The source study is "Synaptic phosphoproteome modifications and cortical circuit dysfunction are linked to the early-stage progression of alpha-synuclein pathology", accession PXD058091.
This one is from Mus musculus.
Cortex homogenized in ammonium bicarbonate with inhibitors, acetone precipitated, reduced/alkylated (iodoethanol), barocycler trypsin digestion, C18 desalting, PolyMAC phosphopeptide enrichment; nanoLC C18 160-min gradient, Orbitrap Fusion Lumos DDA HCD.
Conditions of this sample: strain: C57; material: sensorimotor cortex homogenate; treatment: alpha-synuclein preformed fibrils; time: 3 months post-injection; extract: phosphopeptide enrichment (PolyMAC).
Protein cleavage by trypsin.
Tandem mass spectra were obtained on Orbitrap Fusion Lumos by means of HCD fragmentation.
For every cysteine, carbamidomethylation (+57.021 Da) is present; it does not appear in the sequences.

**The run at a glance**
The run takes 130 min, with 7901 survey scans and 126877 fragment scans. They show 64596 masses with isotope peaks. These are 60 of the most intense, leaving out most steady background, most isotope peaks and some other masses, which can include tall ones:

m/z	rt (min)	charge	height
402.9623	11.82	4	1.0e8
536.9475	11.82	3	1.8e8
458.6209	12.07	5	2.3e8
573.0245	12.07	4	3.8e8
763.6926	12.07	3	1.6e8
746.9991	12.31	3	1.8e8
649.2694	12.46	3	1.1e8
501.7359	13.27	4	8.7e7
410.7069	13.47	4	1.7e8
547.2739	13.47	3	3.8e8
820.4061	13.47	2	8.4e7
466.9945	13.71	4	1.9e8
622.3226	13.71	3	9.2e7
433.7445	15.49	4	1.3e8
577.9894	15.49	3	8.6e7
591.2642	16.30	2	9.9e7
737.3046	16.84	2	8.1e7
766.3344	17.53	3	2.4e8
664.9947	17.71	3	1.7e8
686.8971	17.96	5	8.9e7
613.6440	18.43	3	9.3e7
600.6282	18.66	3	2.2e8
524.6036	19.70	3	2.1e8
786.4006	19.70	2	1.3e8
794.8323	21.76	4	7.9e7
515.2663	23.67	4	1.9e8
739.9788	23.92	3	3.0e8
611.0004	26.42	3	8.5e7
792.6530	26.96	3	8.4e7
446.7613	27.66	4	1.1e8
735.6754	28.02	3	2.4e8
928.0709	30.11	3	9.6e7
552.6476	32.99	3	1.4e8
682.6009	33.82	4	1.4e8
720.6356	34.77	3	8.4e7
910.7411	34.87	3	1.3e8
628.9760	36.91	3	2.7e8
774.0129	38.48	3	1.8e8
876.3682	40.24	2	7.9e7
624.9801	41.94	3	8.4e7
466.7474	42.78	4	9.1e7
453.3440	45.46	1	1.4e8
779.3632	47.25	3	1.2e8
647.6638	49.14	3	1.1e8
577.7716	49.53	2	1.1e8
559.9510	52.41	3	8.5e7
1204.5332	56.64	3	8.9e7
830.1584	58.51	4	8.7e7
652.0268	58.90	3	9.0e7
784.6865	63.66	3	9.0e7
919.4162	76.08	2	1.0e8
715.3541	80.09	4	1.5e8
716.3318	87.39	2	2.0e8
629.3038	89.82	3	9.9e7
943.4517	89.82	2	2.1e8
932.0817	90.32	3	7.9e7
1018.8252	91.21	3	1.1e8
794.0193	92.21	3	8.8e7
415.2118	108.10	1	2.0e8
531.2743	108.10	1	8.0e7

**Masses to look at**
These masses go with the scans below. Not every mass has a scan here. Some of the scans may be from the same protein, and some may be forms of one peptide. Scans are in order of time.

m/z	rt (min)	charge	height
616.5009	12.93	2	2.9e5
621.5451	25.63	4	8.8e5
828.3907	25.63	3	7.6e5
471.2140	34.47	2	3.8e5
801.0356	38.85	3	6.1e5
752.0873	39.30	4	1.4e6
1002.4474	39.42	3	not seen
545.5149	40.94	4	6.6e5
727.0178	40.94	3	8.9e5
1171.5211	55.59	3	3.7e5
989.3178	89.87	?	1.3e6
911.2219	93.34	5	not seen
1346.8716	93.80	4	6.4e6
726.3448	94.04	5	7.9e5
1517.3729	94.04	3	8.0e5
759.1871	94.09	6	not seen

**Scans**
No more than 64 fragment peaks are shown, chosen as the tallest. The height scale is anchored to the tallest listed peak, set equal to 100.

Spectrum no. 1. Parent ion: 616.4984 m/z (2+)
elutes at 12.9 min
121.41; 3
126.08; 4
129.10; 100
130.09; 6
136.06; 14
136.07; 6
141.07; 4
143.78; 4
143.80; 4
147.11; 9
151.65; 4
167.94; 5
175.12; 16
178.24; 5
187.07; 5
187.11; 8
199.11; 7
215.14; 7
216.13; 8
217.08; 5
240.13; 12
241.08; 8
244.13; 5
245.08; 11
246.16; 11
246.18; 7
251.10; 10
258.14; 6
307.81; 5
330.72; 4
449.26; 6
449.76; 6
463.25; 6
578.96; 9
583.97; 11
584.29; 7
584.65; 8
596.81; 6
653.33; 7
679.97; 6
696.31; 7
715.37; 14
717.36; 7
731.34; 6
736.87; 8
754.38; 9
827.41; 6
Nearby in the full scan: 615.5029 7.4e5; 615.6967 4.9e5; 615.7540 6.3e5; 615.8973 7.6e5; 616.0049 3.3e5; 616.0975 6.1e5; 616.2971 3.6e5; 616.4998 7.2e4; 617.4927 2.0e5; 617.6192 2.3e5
Top hit: no peptide assigned

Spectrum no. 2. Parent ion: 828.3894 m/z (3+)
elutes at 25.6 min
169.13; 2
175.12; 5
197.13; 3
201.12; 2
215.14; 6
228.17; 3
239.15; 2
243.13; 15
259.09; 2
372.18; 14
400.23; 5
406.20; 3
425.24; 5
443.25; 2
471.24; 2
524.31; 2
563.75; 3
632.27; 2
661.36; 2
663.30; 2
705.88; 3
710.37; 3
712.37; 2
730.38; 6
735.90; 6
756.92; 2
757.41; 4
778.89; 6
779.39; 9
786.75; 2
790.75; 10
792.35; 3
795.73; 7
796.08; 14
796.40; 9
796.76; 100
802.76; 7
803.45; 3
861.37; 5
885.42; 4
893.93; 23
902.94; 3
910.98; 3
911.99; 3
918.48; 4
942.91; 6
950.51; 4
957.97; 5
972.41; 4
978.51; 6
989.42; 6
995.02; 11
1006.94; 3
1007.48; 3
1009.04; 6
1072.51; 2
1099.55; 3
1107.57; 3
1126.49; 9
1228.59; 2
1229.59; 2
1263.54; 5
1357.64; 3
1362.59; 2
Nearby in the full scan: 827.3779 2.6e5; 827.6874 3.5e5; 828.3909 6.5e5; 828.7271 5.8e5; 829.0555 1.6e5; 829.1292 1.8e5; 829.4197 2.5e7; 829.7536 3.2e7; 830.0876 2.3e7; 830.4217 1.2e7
Top hit: LEEVKPVVEVHHQS[+79.9663]EQESSGR
Chance of being right: 0.99
Matched peaks:
169.13; 2 (?)
175.12; 5 (y1)
197.13; 3 (?)
201.12; 2 (?)
215.14; 6 (a2)
228.17; 3 (?)
239.15; 2 (?)
243.13; 15 (b2)
259.09; 2 (?)
372.18; 14 (b3)
400.23; 5 (?)
406.20; 3 (y4)
425.24; 5 (int. PVVE)
443.25; 2 (?)
471.24; 2 (b4)
524.31; 2 (int. PVVEV)
563.75; 3 (y10-H3PO4(2+))
632.27; 2 (y11-H3PO4(2+))
661.36; 2 (int. PVVEVH)
663.30; 2 (y6)
705.88; 3 (?)
710.37; 3 (?)
712.37; 2 (?)
730.38; 6 (?)
735.90; 6 (?)
756.92; 2 (?)
757.41; 4 (?)
778.89; 6 (?)
779.39; 9 (?)
786.75; 2 (?)
790.75; 10 (?)
792.35; 3 (y7)
795.73; 7 (parent-H3PO4(3+))
796.08; 14 (?)
796.40; 9 (?)
796.76; 100 (?)
802.76; 7 (?)
803.45; 3 (?)
861.37; 5 (y8-H3PO4)
885.42; 4 (?)
893.93; 23 (y16-H3PO4(2+))
902.94; 3 (?)
910.98; 3 (?)
911.99; 3 (?)
918.48; 4 (?)
942.91; 6 (y16(2+))
950.51; 4 (?)
957.97; 5 (y17-H3PO4(2+))
972.41; 4 (?)
978.51; 6 (?)
989.42; 6 (y9-H3PO4)
995.02; 11 (?)
1006.94; 3 (?)
1007.48; 3 (?)
1009.04; 6 (?)
1072.51; 2 (?)
1099.55; 3 (?)
1107.57; 3 (?)
1126.49; 9 (y10-H3PO4)
1228.59; 2 (?)
1229.59; 2 (?)
1263.54; 5 (y11-H3PO4)
1357.64; 3 (?)
1362.59; 2 (?)

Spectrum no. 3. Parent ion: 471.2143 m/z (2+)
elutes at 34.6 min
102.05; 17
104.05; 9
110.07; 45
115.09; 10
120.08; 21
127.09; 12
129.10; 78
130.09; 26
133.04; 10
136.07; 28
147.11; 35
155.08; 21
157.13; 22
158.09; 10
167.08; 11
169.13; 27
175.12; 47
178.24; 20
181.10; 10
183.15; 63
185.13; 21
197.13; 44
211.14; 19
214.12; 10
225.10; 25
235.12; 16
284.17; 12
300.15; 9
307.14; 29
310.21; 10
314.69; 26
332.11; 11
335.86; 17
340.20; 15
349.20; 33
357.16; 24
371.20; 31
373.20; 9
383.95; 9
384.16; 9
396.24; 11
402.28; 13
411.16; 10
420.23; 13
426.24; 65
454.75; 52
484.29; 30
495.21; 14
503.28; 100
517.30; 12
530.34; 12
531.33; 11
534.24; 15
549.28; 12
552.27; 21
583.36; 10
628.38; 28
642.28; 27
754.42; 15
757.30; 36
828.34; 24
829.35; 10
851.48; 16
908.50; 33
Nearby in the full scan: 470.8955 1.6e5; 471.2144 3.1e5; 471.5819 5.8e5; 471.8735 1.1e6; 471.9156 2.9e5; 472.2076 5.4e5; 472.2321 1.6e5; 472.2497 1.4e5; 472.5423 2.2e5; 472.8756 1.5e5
Top hit: IADFGMCK
Chance of being right: 0.50
Alternatives: LADFGMCK - 0.50
Leucine and isoleucine cannot be told apart here.
Matched peaks for the first candidate:
102.05; 17 (?)
104.05; 9 (imm(M))
110.07; 45 (?)
115.09; 10 (?)
120.08; 21 (imm(F))
127.09; 12 (?)
129.10; 78 (y1-H2O)
130.09; 26 (y1-NH3)
133.04; 10 (imm(C(cam)))
136.07; 28 (?)
147.11; 35 (y1)
155.08; 21 (?)
157.13; 22 (a2)
158.09; 10 (?)
167.08; 11 (?)
169.13; 27 (?)
175.12; 47 (?)
178.24; 20 (?)
181.10; 10 (?)
183.15; 63 (?)
185.13; 21 (b2)
197.13; 44 (?)
211.14; 19 (?)
214.12; 10 (?)
225.10; 25 (?)
235.12; 16 (?)
284.17; 12 (?)
300.15; 9 (?)
307.14; 29 (y2)
310.21; 10 (?)
314.69; 26 (?)
332.11; 11 (?)
335.86; 17 (?)
340.20; 15 (?)
349.20; 33 (?)
357.16; 24 (?)
371.20; 31 (?)
373.20; 9 (?)
383.95; 9 (?)
384.16; 9 (?)
396.24; 11 (?)
402.28; 13 (?)
411.16; 10 (?)
420.23; 13 (?)
426.24; 65 (?)
454.75; 52 (?)
484.29; 30 (?)
495.21; 14 (y4)
503.28; 100 (?)
517.30; 12 (?)
530.34; 12 (?)
531.33; 11 (?)
534.24; 15 (?)
549.28; 12 (?)
552.27; 21 (?)
583.36; 10 (?)
628.38; 28 (?)
642.28; 27 (y5)
754.42; 15 (?)
757.30; 36 (y6)
828.34; 24 (y7)
829.35; 10 (?)
851.48; 16 (?)
908.50; 33 (?)

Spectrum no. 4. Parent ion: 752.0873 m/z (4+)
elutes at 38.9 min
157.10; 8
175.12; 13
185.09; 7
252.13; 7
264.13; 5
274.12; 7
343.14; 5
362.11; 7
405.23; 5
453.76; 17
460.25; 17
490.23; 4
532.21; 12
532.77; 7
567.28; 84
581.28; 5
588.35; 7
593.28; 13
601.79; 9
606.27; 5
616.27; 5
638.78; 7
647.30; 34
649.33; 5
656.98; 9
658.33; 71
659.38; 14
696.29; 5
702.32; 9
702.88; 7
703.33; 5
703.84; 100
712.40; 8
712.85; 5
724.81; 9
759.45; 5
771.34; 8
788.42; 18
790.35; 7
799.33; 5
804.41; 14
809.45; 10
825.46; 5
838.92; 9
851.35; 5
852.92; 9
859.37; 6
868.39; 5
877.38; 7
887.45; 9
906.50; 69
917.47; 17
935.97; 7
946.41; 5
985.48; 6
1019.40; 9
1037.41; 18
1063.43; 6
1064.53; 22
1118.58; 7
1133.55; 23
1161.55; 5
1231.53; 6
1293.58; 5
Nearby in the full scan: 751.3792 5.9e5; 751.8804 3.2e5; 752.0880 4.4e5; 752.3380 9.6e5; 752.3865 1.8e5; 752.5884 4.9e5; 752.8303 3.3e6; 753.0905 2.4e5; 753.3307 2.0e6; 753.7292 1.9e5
Top hit: SPPGHGAADSCPPS[+79.9663]PPSAHPDPPPPTELR
Chance of being right: 0.90
Matched peaks:
157.10; 8 (a2)
175.12; 13 (y1)
185.09; 7 (b2)
252.13; 7 (int. PPG)
264.13; 5 (b3-H2O)
274.12; 7 (?)
343.14; 5 (?)
362.11; 7 (int. PPS[+79.9663])
405.23; 5 (y7(2+))
453.76; 17 (y8(2+))
460.25; 17 (?)
490.23; 4 (?)
532.21; 12 (?)
532.77; 7 (?)
567.28; 84 (?)
581.28; 5 (?)
588.35; 7 (?)
593.28; 13 (?)
601.79; 9 (?)
606.27; 5 (?)
616.27; 5 (b13(2+))
638.78; 7 (?)
647.30; 34 (?)
649.33; 5 (?)
656.98; 9 (y18(3+))
658.33; 71 (?)
659.38; 14 (?)
696.29; 5 (?)
702.32; 9 (?)
702.88; 7 (?)
703.33; 5 (?)
703.84; 100 (?)
712.40; 8 (y6)
712.85; 5 (?)
724.81; 9 (?)
759.45; 5 (?)
771.34; 8 (?)
788.42; 18 (?)
790.35; 7 (b9)
799.33; 5 (?)
804.41; 14 (y15(2+))
809.45; 10 (y7)
825.46; 5 (?)
838.92; 9 (y16-H3PO4(2+))
851.35; 5 (?)
852.92; 9 (?)
859.37; 6 (b10-H2O)
868.39; 5 (?)
877.38; 7 (b10)
887.45; 9 (y17-H3PO4(2+))
906.50; 69 (y8)
917.47; 17 (?)
935.97; 7 (y18-H3PO4(2+))
946.41; 5 (?)
985.48; 6 (?)
1019.40; 9 (b11-H2O)
1037.41; 18 (b11)
1063.43; 6 (?)
1064.53; 22 (?)
1118.58; 7 (y10)
1133.55; 23 (?)
1161.55; 5 (?)
1231.53; 6 (b13)
1293.58; 5 (?)

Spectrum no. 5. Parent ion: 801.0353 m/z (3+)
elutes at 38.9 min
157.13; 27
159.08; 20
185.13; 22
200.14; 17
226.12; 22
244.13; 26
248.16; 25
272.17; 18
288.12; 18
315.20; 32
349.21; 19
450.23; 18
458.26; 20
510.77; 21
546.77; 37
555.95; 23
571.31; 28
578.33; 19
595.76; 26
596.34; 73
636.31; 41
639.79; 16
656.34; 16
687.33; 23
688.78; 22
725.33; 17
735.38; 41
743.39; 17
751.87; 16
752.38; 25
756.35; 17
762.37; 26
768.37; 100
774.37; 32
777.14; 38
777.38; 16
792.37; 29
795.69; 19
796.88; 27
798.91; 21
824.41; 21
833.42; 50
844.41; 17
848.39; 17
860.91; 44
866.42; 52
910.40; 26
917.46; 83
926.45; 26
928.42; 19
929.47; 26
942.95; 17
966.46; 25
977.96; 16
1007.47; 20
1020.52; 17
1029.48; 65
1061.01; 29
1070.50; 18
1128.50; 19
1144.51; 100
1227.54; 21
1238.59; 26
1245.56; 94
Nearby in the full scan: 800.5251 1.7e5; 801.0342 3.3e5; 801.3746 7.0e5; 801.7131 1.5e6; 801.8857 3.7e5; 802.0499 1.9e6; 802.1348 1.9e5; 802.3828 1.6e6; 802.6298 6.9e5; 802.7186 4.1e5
Top hit: RYTMS[+79.9663]RSLDGEVGTGQYATTK
Chance of being right: 0.35
Alternatives: RYT[+79.9663]MSRSLDGEVGTGQYATTK - 0.30; RYTMSRS[+79.9663]LDGEVGTGQYATTK - 0.25
These differ only in where the modification sits.
Matched peaks for the first candidate:
157.13; 27 (?)
159.08; 20 (?)
185.13; 22 (?)
200.14; 17 (?)
226.12; 22 (?)
244.13; 26 (?)
248.16; 25 (y2)
272.17; 18 (?)
288.12; 18 (?)
315.20; 32 (?)
349.21; 19 (y3)
450.23; 18 (?)
458.26; 20 (?)
510.77; 21 (?)
546.77; 37 (b9-H3PO4(2+))
555.95; 23 (?)
571.31; 28 (?)
578.33; 19 (?)
595.76; 26 (b9(2+))
596.34; 73 (?)
636.31; 41 (?)
639.79; 16 (b11-H3PO4(2+))
656.34; 16 (?)
687.33; 23 (?)
688.78; 22 (b11(2+))
725.33; 17 (?)
735.38; 41 (?)
743.39; 17 (?)
751.87; 16 (?)
752.38; 25 (?)
756.35; 17 (?)
762.37; 26 (?)
768.37; 100 (y7)
774.37; 32 (?)
777.14; 38 (?)
777.38; 16 (b6-H3PO4)
792.37; 29 (?)
795.69; 19 (?)
796.88; 27 (b15-H3PO4(2+))
798.91; 21 (?)
824.41; 21 (?)
833.42; 50 (y16-NH3(2+))
844.41; 17 (?)
848.39; 17 (?)
860.91; 44 (b16-H3PO4(2+))
866.42; 52 (?)
910.40; 26 (?)
917.46; 83 (?)
926.45; 26 (y9)
928.42; 19 (?)
929.47; 26 (?)
942.95; 17 (?)
966.46; 25 (?)
977.96; 16 (b18-H3PO4(2+))
1007.47; 20 (?)
1020.52; 17 (?)
1029.48; 65 (?)
1061.01; 29 (?)
1070.50; 18 (?)
1128.50; 19 (?)
1144.51; 100 (?)
1227.54; 21 (?)
1238.59; 26 (?)
1245.56; 94 (?)
Probably co-isolated: IDKTDYMVGSYGPR/2 at m/z 801.39, with 272.17 is y2; 458.26 is b4; 636.31 is y6; 735.38 is y7; 866.42 is y8; 966.46 is b8; 1029.48 is y9; 1144.51 is y10; 1245.56 is y11

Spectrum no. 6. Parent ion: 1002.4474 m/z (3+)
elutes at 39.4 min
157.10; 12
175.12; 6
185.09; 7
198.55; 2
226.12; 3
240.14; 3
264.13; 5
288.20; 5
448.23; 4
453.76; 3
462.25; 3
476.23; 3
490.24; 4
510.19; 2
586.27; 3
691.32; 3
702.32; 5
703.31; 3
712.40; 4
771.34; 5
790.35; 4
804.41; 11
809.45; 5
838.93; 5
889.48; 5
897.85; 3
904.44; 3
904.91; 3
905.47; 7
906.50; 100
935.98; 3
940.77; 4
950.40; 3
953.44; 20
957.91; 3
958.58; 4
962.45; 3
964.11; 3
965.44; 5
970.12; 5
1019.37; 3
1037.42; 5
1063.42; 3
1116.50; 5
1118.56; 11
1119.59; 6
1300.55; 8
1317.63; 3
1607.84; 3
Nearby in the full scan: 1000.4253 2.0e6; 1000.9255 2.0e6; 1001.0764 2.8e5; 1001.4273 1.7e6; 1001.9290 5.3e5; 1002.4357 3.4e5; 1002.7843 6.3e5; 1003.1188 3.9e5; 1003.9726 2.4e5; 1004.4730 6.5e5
Same neutral mass as scan 4, in a different charge state and at about the same time. Recurring here: scan 4's b9, b11, y1, y6, y7, y8, y8(2+) and y15(2+).
Top hit: SPPGHGAADSCPPS[+79.9663]PPSAHPDPPPPTELR
Chance of being right: 0.90
Matched peaks:
157.10; 12 (a2)
175.12; 6 (y1)
185.09; 7 (b2)
198.55; 2 (?)
226.12; 3 (?)
240.14; 3 (?)
264.13; 5 (b3-H2O)
288.20; 5 (y2)
448.23; 4 (a5)
453.76; 3 (y8(2+))
462.25; 3 (?)
476.23; 3 (b5)
490.24; 4 (int. PPSAH)
510.19; 2 (b11-H2O(2+))
586.27; 3 (b7-H2O)
691.32; 3 (?)
702.32; 5 (?)
703.31; 3 (?)
712.40; 4 (y6)
771.34; 5 (?)
790.35; 4 (b9)
804.41; 11 (y15(2+))
809.45; 5 (y7)
838.93; 5 (y16-H3PO4(2+))
889.48; 5 (y8-NH3)
897.85; 3 (?)
904.44; 3 (?)
904.91; 3 (?)
905.47; 7 (?)
906.50; 100 (y8)
935.98; 3 (y18-H3PO4(2+))
940.77; 4 (?)
950.40; 3 (?)
953.44; 20 (?)
957.91; 3 (?)
958.58; 4 (?)
962.45; 3 (?)
964.11; 3 (?)
965.44; 5 (?)
970.12; 5 (?)
1019.37; 3 (?)
1037.42; 5 (b11)
1063.42; 3 (?)
1116.50; 5 (?)
1118.56; 11 (?)
1119.59; 6 (?)
1300.55; 8 (b14-H3PO4)
1317.63; 3 (?)
1607.84; 3 (y15)

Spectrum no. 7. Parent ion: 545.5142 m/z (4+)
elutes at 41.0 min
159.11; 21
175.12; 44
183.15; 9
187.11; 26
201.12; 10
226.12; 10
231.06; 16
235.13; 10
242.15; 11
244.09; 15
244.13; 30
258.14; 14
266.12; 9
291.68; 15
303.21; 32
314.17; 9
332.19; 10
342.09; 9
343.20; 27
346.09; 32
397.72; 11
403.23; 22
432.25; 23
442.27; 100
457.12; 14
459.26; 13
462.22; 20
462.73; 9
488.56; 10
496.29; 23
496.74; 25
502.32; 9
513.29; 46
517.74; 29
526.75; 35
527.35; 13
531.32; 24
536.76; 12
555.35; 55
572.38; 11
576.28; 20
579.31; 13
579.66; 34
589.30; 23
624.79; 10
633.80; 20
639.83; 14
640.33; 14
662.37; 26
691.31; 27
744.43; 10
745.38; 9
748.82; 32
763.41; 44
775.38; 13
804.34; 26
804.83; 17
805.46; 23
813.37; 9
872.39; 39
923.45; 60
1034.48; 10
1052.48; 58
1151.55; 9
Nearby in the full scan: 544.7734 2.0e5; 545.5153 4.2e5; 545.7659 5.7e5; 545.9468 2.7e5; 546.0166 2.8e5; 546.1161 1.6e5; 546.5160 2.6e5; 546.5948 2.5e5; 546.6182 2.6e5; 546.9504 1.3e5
Top hit: KDVVIQDDDVECTMVEKR
Chance of being right: 0.99
Matched peaks:
159.11; 21 (?)
175.12; 44 (y1)
183.15; 9 (?)
187.11; 26 (?)
201.12; 10 (?)
226.12; 10 (b2-H2O)
231.06; 16 (int. DD)
235.13; 10 (?)
242.15; 11 (int. IQ)
244.09; 15 (int. QD)
244.13; 30 (b2)
258.14; 14 (int. EK)
266.12; 9 (?)
291.68; 15 (?)
303.21; 32 (y2)
314.17; 9 (int. DVV)
332.19; 10 (?)
342.09; 9 (?)
343.20; 27 (b3)
346.09; 32 (int. DDD)
397.72; 11 (?)
403.23; 22 (?)
432.25; 23 (y3)
442.27; 100 (b4)
457.12; 14 (?)
459.26; 13 (?)
462.22; 20 (y7(2+))
462.73; 9 (?)
488.56; 10 (?)
496.29; 23 (?)
496.74; 25 (?)
502.32; 9 (?)
513.29; 46 (?)
517.74; 29 (y8-H2O(2+))
526.75; 35 (y8(2+))
527.35; 13 (?)
531.32; 24 (y4)
536.76; 12 (?)
555.35; 55 (b5)
572.38; 11 (?)
576.28; 20 (y9(2+))
579.31; 13 (?)
579.66; 34 (?)
589.30; 23 (?)
624.79; 10 (y10-H2O(2+))
633.80; 20 (y10(2+))
639.83; 14 (?)
640.33; 14 (?)
662.37; 26 (y5)
691.31; 27 (y11(2+))
744.43; 10 (?)
745.38; 9 (?)
748.82; 32 (y12(2+))
763.41; 44 (y6)
775.38; 13 (?)
804.34; 26 (y13-NH3(2+))
804.83; 17 (?)
805.46; 23 (?)
813.37; 9 (?)
872.39; 39 (?)
923.45; 60 (y7)
1034.48; 10 (y8-H2O)
1052.48; 58 (y8)
1151.55; 9 (y9)

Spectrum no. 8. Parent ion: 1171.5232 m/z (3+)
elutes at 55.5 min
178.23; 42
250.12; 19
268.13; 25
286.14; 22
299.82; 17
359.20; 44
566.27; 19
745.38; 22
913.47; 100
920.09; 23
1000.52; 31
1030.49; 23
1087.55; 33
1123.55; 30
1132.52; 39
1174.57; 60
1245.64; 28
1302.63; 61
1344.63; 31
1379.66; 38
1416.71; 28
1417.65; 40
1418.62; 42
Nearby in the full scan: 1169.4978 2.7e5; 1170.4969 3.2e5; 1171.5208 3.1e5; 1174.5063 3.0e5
Top hit: SSLGDPTS[+79.9663]PSQLGCGAGSDLKDGASSSPAASEVPSR
Chance of being right: 0.50
Alternatives: S[+79.9663]SLGDPTSPSQLGCGAGSDLKDGASSSPAASEVPSR - 0.15; SS[+79.9663]LGDPTSPSQLGCGAGSDLKDGASSSPAASEVPSR - 0.10; SSLGDPT[+79.9663]SPSQLGCGAGSDLKDGASSSPAASEVPSR - 0.05
These differ only in where the modification sits.
Matched peaks for the first candidate:
178.23; 42 (?)
250.12; 19 (?)
268.13; 25 (?)
286.14; 22 (int. LGD)
299.82; 17 (?)
359.20; 44 (y3)
566.27; 19 (?)
745.38; 22 (y7)
913.47; 100 (y9)
920.09; 23 (?)
1000.52; 31 (y10)
1030.49; 23 (?)
1087.55; 33 (y11)
1123.55; 30 (?)
1132.52; 39 (?)
1174.57; 60 (y12)
1245.64; 28 (?)
1302.63; 61 (y14)
1344.63; 31 (y28(2+))
1379.66; 38 (?)
1416.71; 28 (?)
1417.65; 40 (y15)
1418.62; 42 (?)

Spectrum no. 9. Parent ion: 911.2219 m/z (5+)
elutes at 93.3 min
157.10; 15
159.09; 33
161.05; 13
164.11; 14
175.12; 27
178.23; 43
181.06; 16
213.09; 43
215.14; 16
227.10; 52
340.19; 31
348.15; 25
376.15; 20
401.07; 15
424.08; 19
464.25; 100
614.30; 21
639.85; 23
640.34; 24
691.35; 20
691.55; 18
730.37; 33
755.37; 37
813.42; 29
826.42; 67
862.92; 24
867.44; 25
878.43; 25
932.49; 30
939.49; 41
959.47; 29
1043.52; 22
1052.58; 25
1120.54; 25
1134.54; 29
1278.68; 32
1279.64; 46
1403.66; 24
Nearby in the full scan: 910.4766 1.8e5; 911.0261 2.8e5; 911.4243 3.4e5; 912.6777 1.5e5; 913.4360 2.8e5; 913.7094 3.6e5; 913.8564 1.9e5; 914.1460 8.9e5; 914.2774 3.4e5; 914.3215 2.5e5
Top hit: IADFGMCKENIWDGVTTKTFCGT[+79.9663]PDYIAPEIIAYQPYGK picked at isotope +2
Chance of being right: 0.20
Alternatives: IADFGMCKENIWDGVTTKTFCGTPDY[+79.9663]IAPEIIAYQPYGK picked at isotope +2 - 0.15; IADFGMCKENIWDGVTTKT[+79.9663]FCGTPDYIAPEIIAYQPYGK picked at isotope +2 - 0.05; IADFGMCKENIWDGVT[+79.9663]TKTFCGTPDYIAPEIIAYQPYGK picked at isotope +2 - 0.05
These differ only in where the modification sits.
Matched peaks for the first candidate:
157.10; 15 (?)
159.09; 33 (imm(W))
161.05; 13 (?)
164.11; 14 (?)
175.12; 27 (?)
178.23; 43 (?)
181.06; 16 (?)
213.09; 43 (?)
215.14; 16 (?)
227.10; 52 (?)
340.19; 31 (int. PEI)
348.15; 25 (?)
376.15; 20 (int. PDY)
401.07; 15 (?)
424.08; 19 (?)
464.25; 100 (y4)
614.30; 21 (?)
639.85; 23 (y11(2+))
640.34; 24 (y11(2+)+i)
691.35; 20 (?)
691.55; 18 (?)
730.37; 33 (?)
755.37; 37 (y6)
813.42; 29 (y14(2+))
826.42; 67 (y7)
862.92; 24 (?)
867.44; 25 (?)
878.43; 25 (?)
932.49; 30 (?)
939.49; 41 (y8)
959.47; 29 (?)
1043.52; 22 (?)
1052.58; 25 (y9)
1120.54; 25 (?)
1134.54; 29 (?)
1278.68; 32 (y11)
1279.64; 46 (?)
1403.66; 24 (?)

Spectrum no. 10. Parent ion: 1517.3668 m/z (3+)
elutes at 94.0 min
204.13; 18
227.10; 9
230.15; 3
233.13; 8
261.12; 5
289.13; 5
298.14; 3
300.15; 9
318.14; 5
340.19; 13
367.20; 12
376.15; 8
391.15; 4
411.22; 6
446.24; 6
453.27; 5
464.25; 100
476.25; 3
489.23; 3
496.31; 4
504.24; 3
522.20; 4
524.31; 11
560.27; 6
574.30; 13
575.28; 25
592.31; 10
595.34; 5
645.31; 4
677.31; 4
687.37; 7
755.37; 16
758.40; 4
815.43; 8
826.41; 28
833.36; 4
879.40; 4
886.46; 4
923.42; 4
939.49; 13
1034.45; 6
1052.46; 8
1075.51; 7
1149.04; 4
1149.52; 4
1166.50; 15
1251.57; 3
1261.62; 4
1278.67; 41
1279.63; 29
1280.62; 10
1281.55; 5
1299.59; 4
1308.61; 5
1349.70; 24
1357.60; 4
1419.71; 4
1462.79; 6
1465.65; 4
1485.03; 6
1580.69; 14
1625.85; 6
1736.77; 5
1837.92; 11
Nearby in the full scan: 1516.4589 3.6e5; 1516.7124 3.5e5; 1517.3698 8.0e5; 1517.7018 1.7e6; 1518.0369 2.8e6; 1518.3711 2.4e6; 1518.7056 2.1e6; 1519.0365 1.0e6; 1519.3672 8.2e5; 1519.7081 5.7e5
Top hit: IADFGMCKENIWDGVTT[+79.9663]KTFCGTPDYIAPEIIAYQPYGK
Chance of being right: 0.30
Alternatives: IADFGMCKENIWDGVTTKT[+79.9663]FCGTPDYIAPEIIAYQPYGK - 0.30; IADFGMCKENIWDGVTTKTFCGT[+79.9663]PDYIAPEIIAYQPYGK - 0.20; IADFGMCKENIWDGVT[+79.9663]TKTFCGTPDYIAPEIIAYQPYGK - 0.20
These differ only in where the modification sits.
Matched peaks for the first candidate:
204.13; 18 (y2)
227.10; 9 (int. PE)
230.15; 3 (int. KT)
233.13; 8 (int. PY-CO)
261.12; 5 (int. PY)
289.13; 5 (int. CK)
298.14; 3 (int. APE)
300.15; 9 (b3)
318.14; 5 (int. PYG)
340.19; 13 (int. PEI)
367.20; 12 (y3)
376.15; 8 (int. PDY)
391.15; 4 (?)
411.22; 6 (int. IAPE)
446.24; 6 (y4-H2O)
453.27; 5 (int. PEII)
464.25; 100 (y4)
476.25; 3 (a5)
489.23; 3 (int. PDYI)
496.31; 4 (?)
504.24; 3 (b5)
522.20; 4 (?)
524.31; 11 (int. PEIIA)
560.27; 6 (int. PDYIA)
574.30; 13 (?)
575.28; 25 (y5-NH3)
592.31; 10 (y5)
595.34; 5 (?)
645.31; 4 (?)
677.31; 4 (?)
687.37; 7 (int. PEIIAY)
755.37; 16 (y6)
758.40; 4 (?)
815.43; 8 (?)
826.41; 28 (y7)
833.36; 4 (?)
879.40; 4 (?)
886.46; 4 (?)
923.42; 4 (b8)
939.49; 13 (y8)
1034.45; 6 (b9-H2O)
1052.46; 8 (b9)
1075.51; 7 (b19-H3PO4(2+))
1149.04; 4 (b20-H3PO4(2+))
1149.52; 4 (?)
1166.50; 15 (b10)
1251.57; 3 (?)
1261.62; 4 (?)
1278.67; 41 (y11)
1279.63; 29 (?)
1280.62; 10 (?)
1281.55; 5 (?)
1299.59; 4 (?)
1308.61; 5 (?)
1349.70; 24 (y12)
1357.60; 4 (?)
1419.71; 4 (?)
1462.79; 6 (y13)
1465.65; 4 (b12)
1485.03; 6 (?)
1580.69; 14 (b13)
1625.85; 6 (y14)
1736.77; 5 (b15)
1837.92; 11 (y16)

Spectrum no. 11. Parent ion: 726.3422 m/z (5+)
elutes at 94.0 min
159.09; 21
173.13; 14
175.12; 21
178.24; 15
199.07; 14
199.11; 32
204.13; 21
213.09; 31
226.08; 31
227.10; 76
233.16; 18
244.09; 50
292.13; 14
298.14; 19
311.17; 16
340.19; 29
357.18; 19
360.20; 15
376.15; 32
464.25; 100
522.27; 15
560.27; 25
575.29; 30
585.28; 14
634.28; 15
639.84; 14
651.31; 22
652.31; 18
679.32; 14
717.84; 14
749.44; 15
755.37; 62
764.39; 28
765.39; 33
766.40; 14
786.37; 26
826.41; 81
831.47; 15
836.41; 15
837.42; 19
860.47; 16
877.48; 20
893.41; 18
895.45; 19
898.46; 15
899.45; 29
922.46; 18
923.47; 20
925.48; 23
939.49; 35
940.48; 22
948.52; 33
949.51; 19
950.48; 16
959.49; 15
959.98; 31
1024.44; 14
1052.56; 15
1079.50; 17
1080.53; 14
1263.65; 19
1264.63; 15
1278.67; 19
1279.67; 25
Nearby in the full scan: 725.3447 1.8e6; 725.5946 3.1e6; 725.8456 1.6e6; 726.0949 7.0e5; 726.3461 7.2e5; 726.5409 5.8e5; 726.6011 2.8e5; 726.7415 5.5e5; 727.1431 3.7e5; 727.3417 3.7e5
Top hit: ENIWDGVTTKTFCGT[+79.9663]PDYIAPEIIAYQPYGK
Chance of being right: 0.30
Alternatives: ENIWDGVTTKTFCGTPDY[+79.9663]IAPEIIAYQPYGK - 0.30; ENIWDGVT[+79.9663]TKTFCGTPDYIAPEIIAYQPYGK - 0.15; ENIWDGVTT[+79.9663]KTFCGTPDYIAPEIIAYQPYGK - 0.10
These differ only in where the modification sits.
Matched peaks for the first candidate:
159.09; 21 (imm(W))
173.13; 14 (?)
175.12; 21 (?)
178.24; 15 (?)
199.07; 14 (?)
199.11; 32 (?)
204.13; 21 (y2)
213.09; 31 (?)
226.08; 31 (b2-H2O)
227.10; 76 (?)
233.16; 18 (?)
244.09; 50 (b2)
292.13; 14 (?)
298.14; 19 (int. APE)
311.17; 16 (?)
340.19; 29 (int. PEI)
357.18; 19 (b3)
360.20; 15 (?)
376.15; 32 (int. PDY)
464.25; 100 (y4)
522.27; 15 (?)
560.27; 25 (int. PDYIA)
575.29; 30 (y5-NH3)
585.28; 14 (?)
634.28; 15 (?)
639.84; 14 (y11(2+))
651.31; 22 (?)
652.31; 18 (?)
679.32; 14 (?)
717.84; 14 (?)
749.44; 15 (?)
755.37; 62 (y6)
764.39; 28 (?)
765.39; 33 (?)
766.40; 14 (?)
786.37; 26 (?)
826.41; 81 (y7)
831.47; 15 (?)
836.41; 15 (?)
837.42; 19 (?)
860.47; 16 (?)
877.48; 20 (?)
893.41; 18 (?)
895.45; 19 (?)
898.46; 15 (?)
899.45; 29 (?)
922.46; 18 (y8-NH3)
923.47; 20 (y8-NH3+i)
925.48; 23 (?)
939.49; 35 (y8)
940.48; 22 (?)
948.52; 33 (?)
949.51; 19 (?)
950.48; 16 (?)
959.49; 15 (?)
959.98; 31 (?)
1024.44; 14 (?)
1052.56; 15 (?)
1079.50; 17 (?)
1080.53; 14 (?)
1263.65; 19 (?)
1264.63; 15 (?)
1278.67; 19 (y11)
1279.67; 25 (y11+i)

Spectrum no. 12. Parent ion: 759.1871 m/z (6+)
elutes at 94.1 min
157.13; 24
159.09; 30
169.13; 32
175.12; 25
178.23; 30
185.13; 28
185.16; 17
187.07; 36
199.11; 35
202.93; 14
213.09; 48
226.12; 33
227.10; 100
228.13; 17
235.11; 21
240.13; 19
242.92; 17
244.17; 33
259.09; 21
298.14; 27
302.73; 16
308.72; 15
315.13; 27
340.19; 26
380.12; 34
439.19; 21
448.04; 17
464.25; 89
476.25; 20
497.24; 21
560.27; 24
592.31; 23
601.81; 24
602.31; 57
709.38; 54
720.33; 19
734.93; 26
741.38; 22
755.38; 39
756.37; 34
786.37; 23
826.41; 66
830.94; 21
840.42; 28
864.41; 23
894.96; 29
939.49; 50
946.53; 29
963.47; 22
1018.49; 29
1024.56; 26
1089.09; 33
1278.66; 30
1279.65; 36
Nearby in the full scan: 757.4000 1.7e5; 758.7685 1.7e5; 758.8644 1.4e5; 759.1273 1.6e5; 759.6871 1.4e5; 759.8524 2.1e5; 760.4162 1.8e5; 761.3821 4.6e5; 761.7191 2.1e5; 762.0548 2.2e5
Top hit: IADFGMCKENIWDGVTTKTFCGT[+79.9663]PDYIAPEIIAYQPYGK
Chance of being right: 0.25
Alternatives: IADFGMCKENIWDGVTTKTFCGTPDY[+79.9663]IAPEIIAYQPYGK - 0.15; IADFGMCKENIWDGVT[+79.9663]TKTFCGTPDYIAPEIIAYQPYGK - 0.05; IADFGMCKENIWDGVTTKT[+79.9663]FCGTPDYIAPEIIAYQPYGK - 0.05
These differ only in where the modification sits.
Matched peaks for the first candidate:
157.13; 24 (a2)
159.09; 30 (imm(W))
169.13; 32 (?)
175.12; 25 (?)
178.23; 30 (?)
185.13; 28 (b2)
185.16; 17 (?)
187.07; 36 (?)
199.11; 35 (?)
202.93; 14 (?)
213.09; 48 (?)
226.12; 33 (?)
227.10; 100 (?)
228.13; 17 (?)
235.11; 21 (?)
240.13; 19 (?)
242.92; 17 (?)
244.17; 33 (?)
259.09; 21 (?)
298.14; 27 (int. APE)
302.73; 16 (?)
308.72; 15 (?)
315.13; 27 (?)
340.19; 26 (int. PEI)
380.12; 34 (?)
439.19; 21 (?)
448.04; 17 (?)
464.25; 89 (y4)
476.25; 20 (int. IAYQ)
497.24; 21 (?)
560.27; 24 (int. PDYIA)
592.31; 23 (y5)
601.81; 24 (?)
602.31; 57 (?)
709.38; 54 (?)
720.33; 19 (?)
734.93; 26 (?)
741.38; 22 (?)
755.38; 39 (y6)
756.37; 34 (?)
786.37; 23 (?)
826.41; 66 (y7)
830.94; 21 (?)
840.42; 28 (?)
864.41; 23 (?)
894.96; 29 (?)
939.49; 50 (y8)
946.53; 29 (?)
963.47; 22 (?)
1018.49; 29 (?)
1024.56; 26 (?)
1089.09; 33 (?)
1278.66; 30 (y11)
1279.65; 36 (?)

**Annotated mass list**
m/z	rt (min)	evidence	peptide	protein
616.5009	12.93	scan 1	not assigned	-
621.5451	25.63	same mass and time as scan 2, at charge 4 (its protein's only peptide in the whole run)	LEEVKPVVEVHHQS[+79.9663]EQESSGR	Dst (rests on one peptide)
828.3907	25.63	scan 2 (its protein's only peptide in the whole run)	LEEVKPVVEVHHQS[+79.9663]EQESSGR	Dst (rests on one peptide)
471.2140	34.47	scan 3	IADFGMCK (I or L uncertain)	Prkcb (or a close relative)
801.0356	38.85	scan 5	RYTMS[+79.9663]RSLDGEVGTGQYATTK (site uncertain)	Epb41l3 (or a close relative)
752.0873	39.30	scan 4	SPPGHGAADSCPPS[+79.9663]PPSAHPDPPPPTELR	Epb41l3
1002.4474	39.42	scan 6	SPPGHGAADSCPPS[+79.9663]PPSAHPDPPPPTELR	Epb41l3
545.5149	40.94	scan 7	KDVVIQDDDVECTMVEKR	Prkcb (or a close relative)
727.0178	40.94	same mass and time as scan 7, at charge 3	KDVVIQDDDVECTMVEKR	Prkcb (or a close relative)
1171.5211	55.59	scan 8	SSLGDPTS[+79.9663]PSQLGCGAGSDLKDGASSSPAASEVPSR (site uncertain)	Mindy2
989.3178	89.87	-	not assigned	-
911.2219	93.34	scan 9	IADFGMCKENIWDGVTTKTFCGT[+79.9663]PDYIAPEIIAYQPYGK picked at isotope +2 (only a guess)	Prkcb, if the peptide is right
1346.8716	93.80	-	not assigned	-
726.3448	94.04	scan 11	ENIWDGVTTKTFCGT[+79.9663]PDYIAPEIIAYQPYGK (only a guess)	Prkcb, if the peptide is right
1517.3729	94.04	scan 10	IADFGMCKENIWDGVTT[+79.9663]KTFCGTPDYIAPEIIAYQPYGK (site uncertain)	Prkcb
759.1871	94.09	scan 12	IADFGMCKENIWDGVTTKTFCGT[+79.9663]PDYIAPEIIAYQPYGK (only a guess)	Prkcb, if the peptide is right

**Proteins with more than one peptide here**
- Scans 3, 7 and 10: 3 peptides of Protein kinase C beta type (Prkcb, P68404). These scans cover residues 375-392 and 482-520 of its 671 residues. 2 of the peptides could also come from a close relative. Scans 9, 11 and 12 may belong here too.
- Scans 4, 5 and 6: 2 peptides of Isoform 8 of Band 4.1-like protein 3 (Epb41l3, Q9WV92-8). These scans cover residues 445-465 and 511-539 of its 1052 residues. 1 of the peptides could also come from a close relative.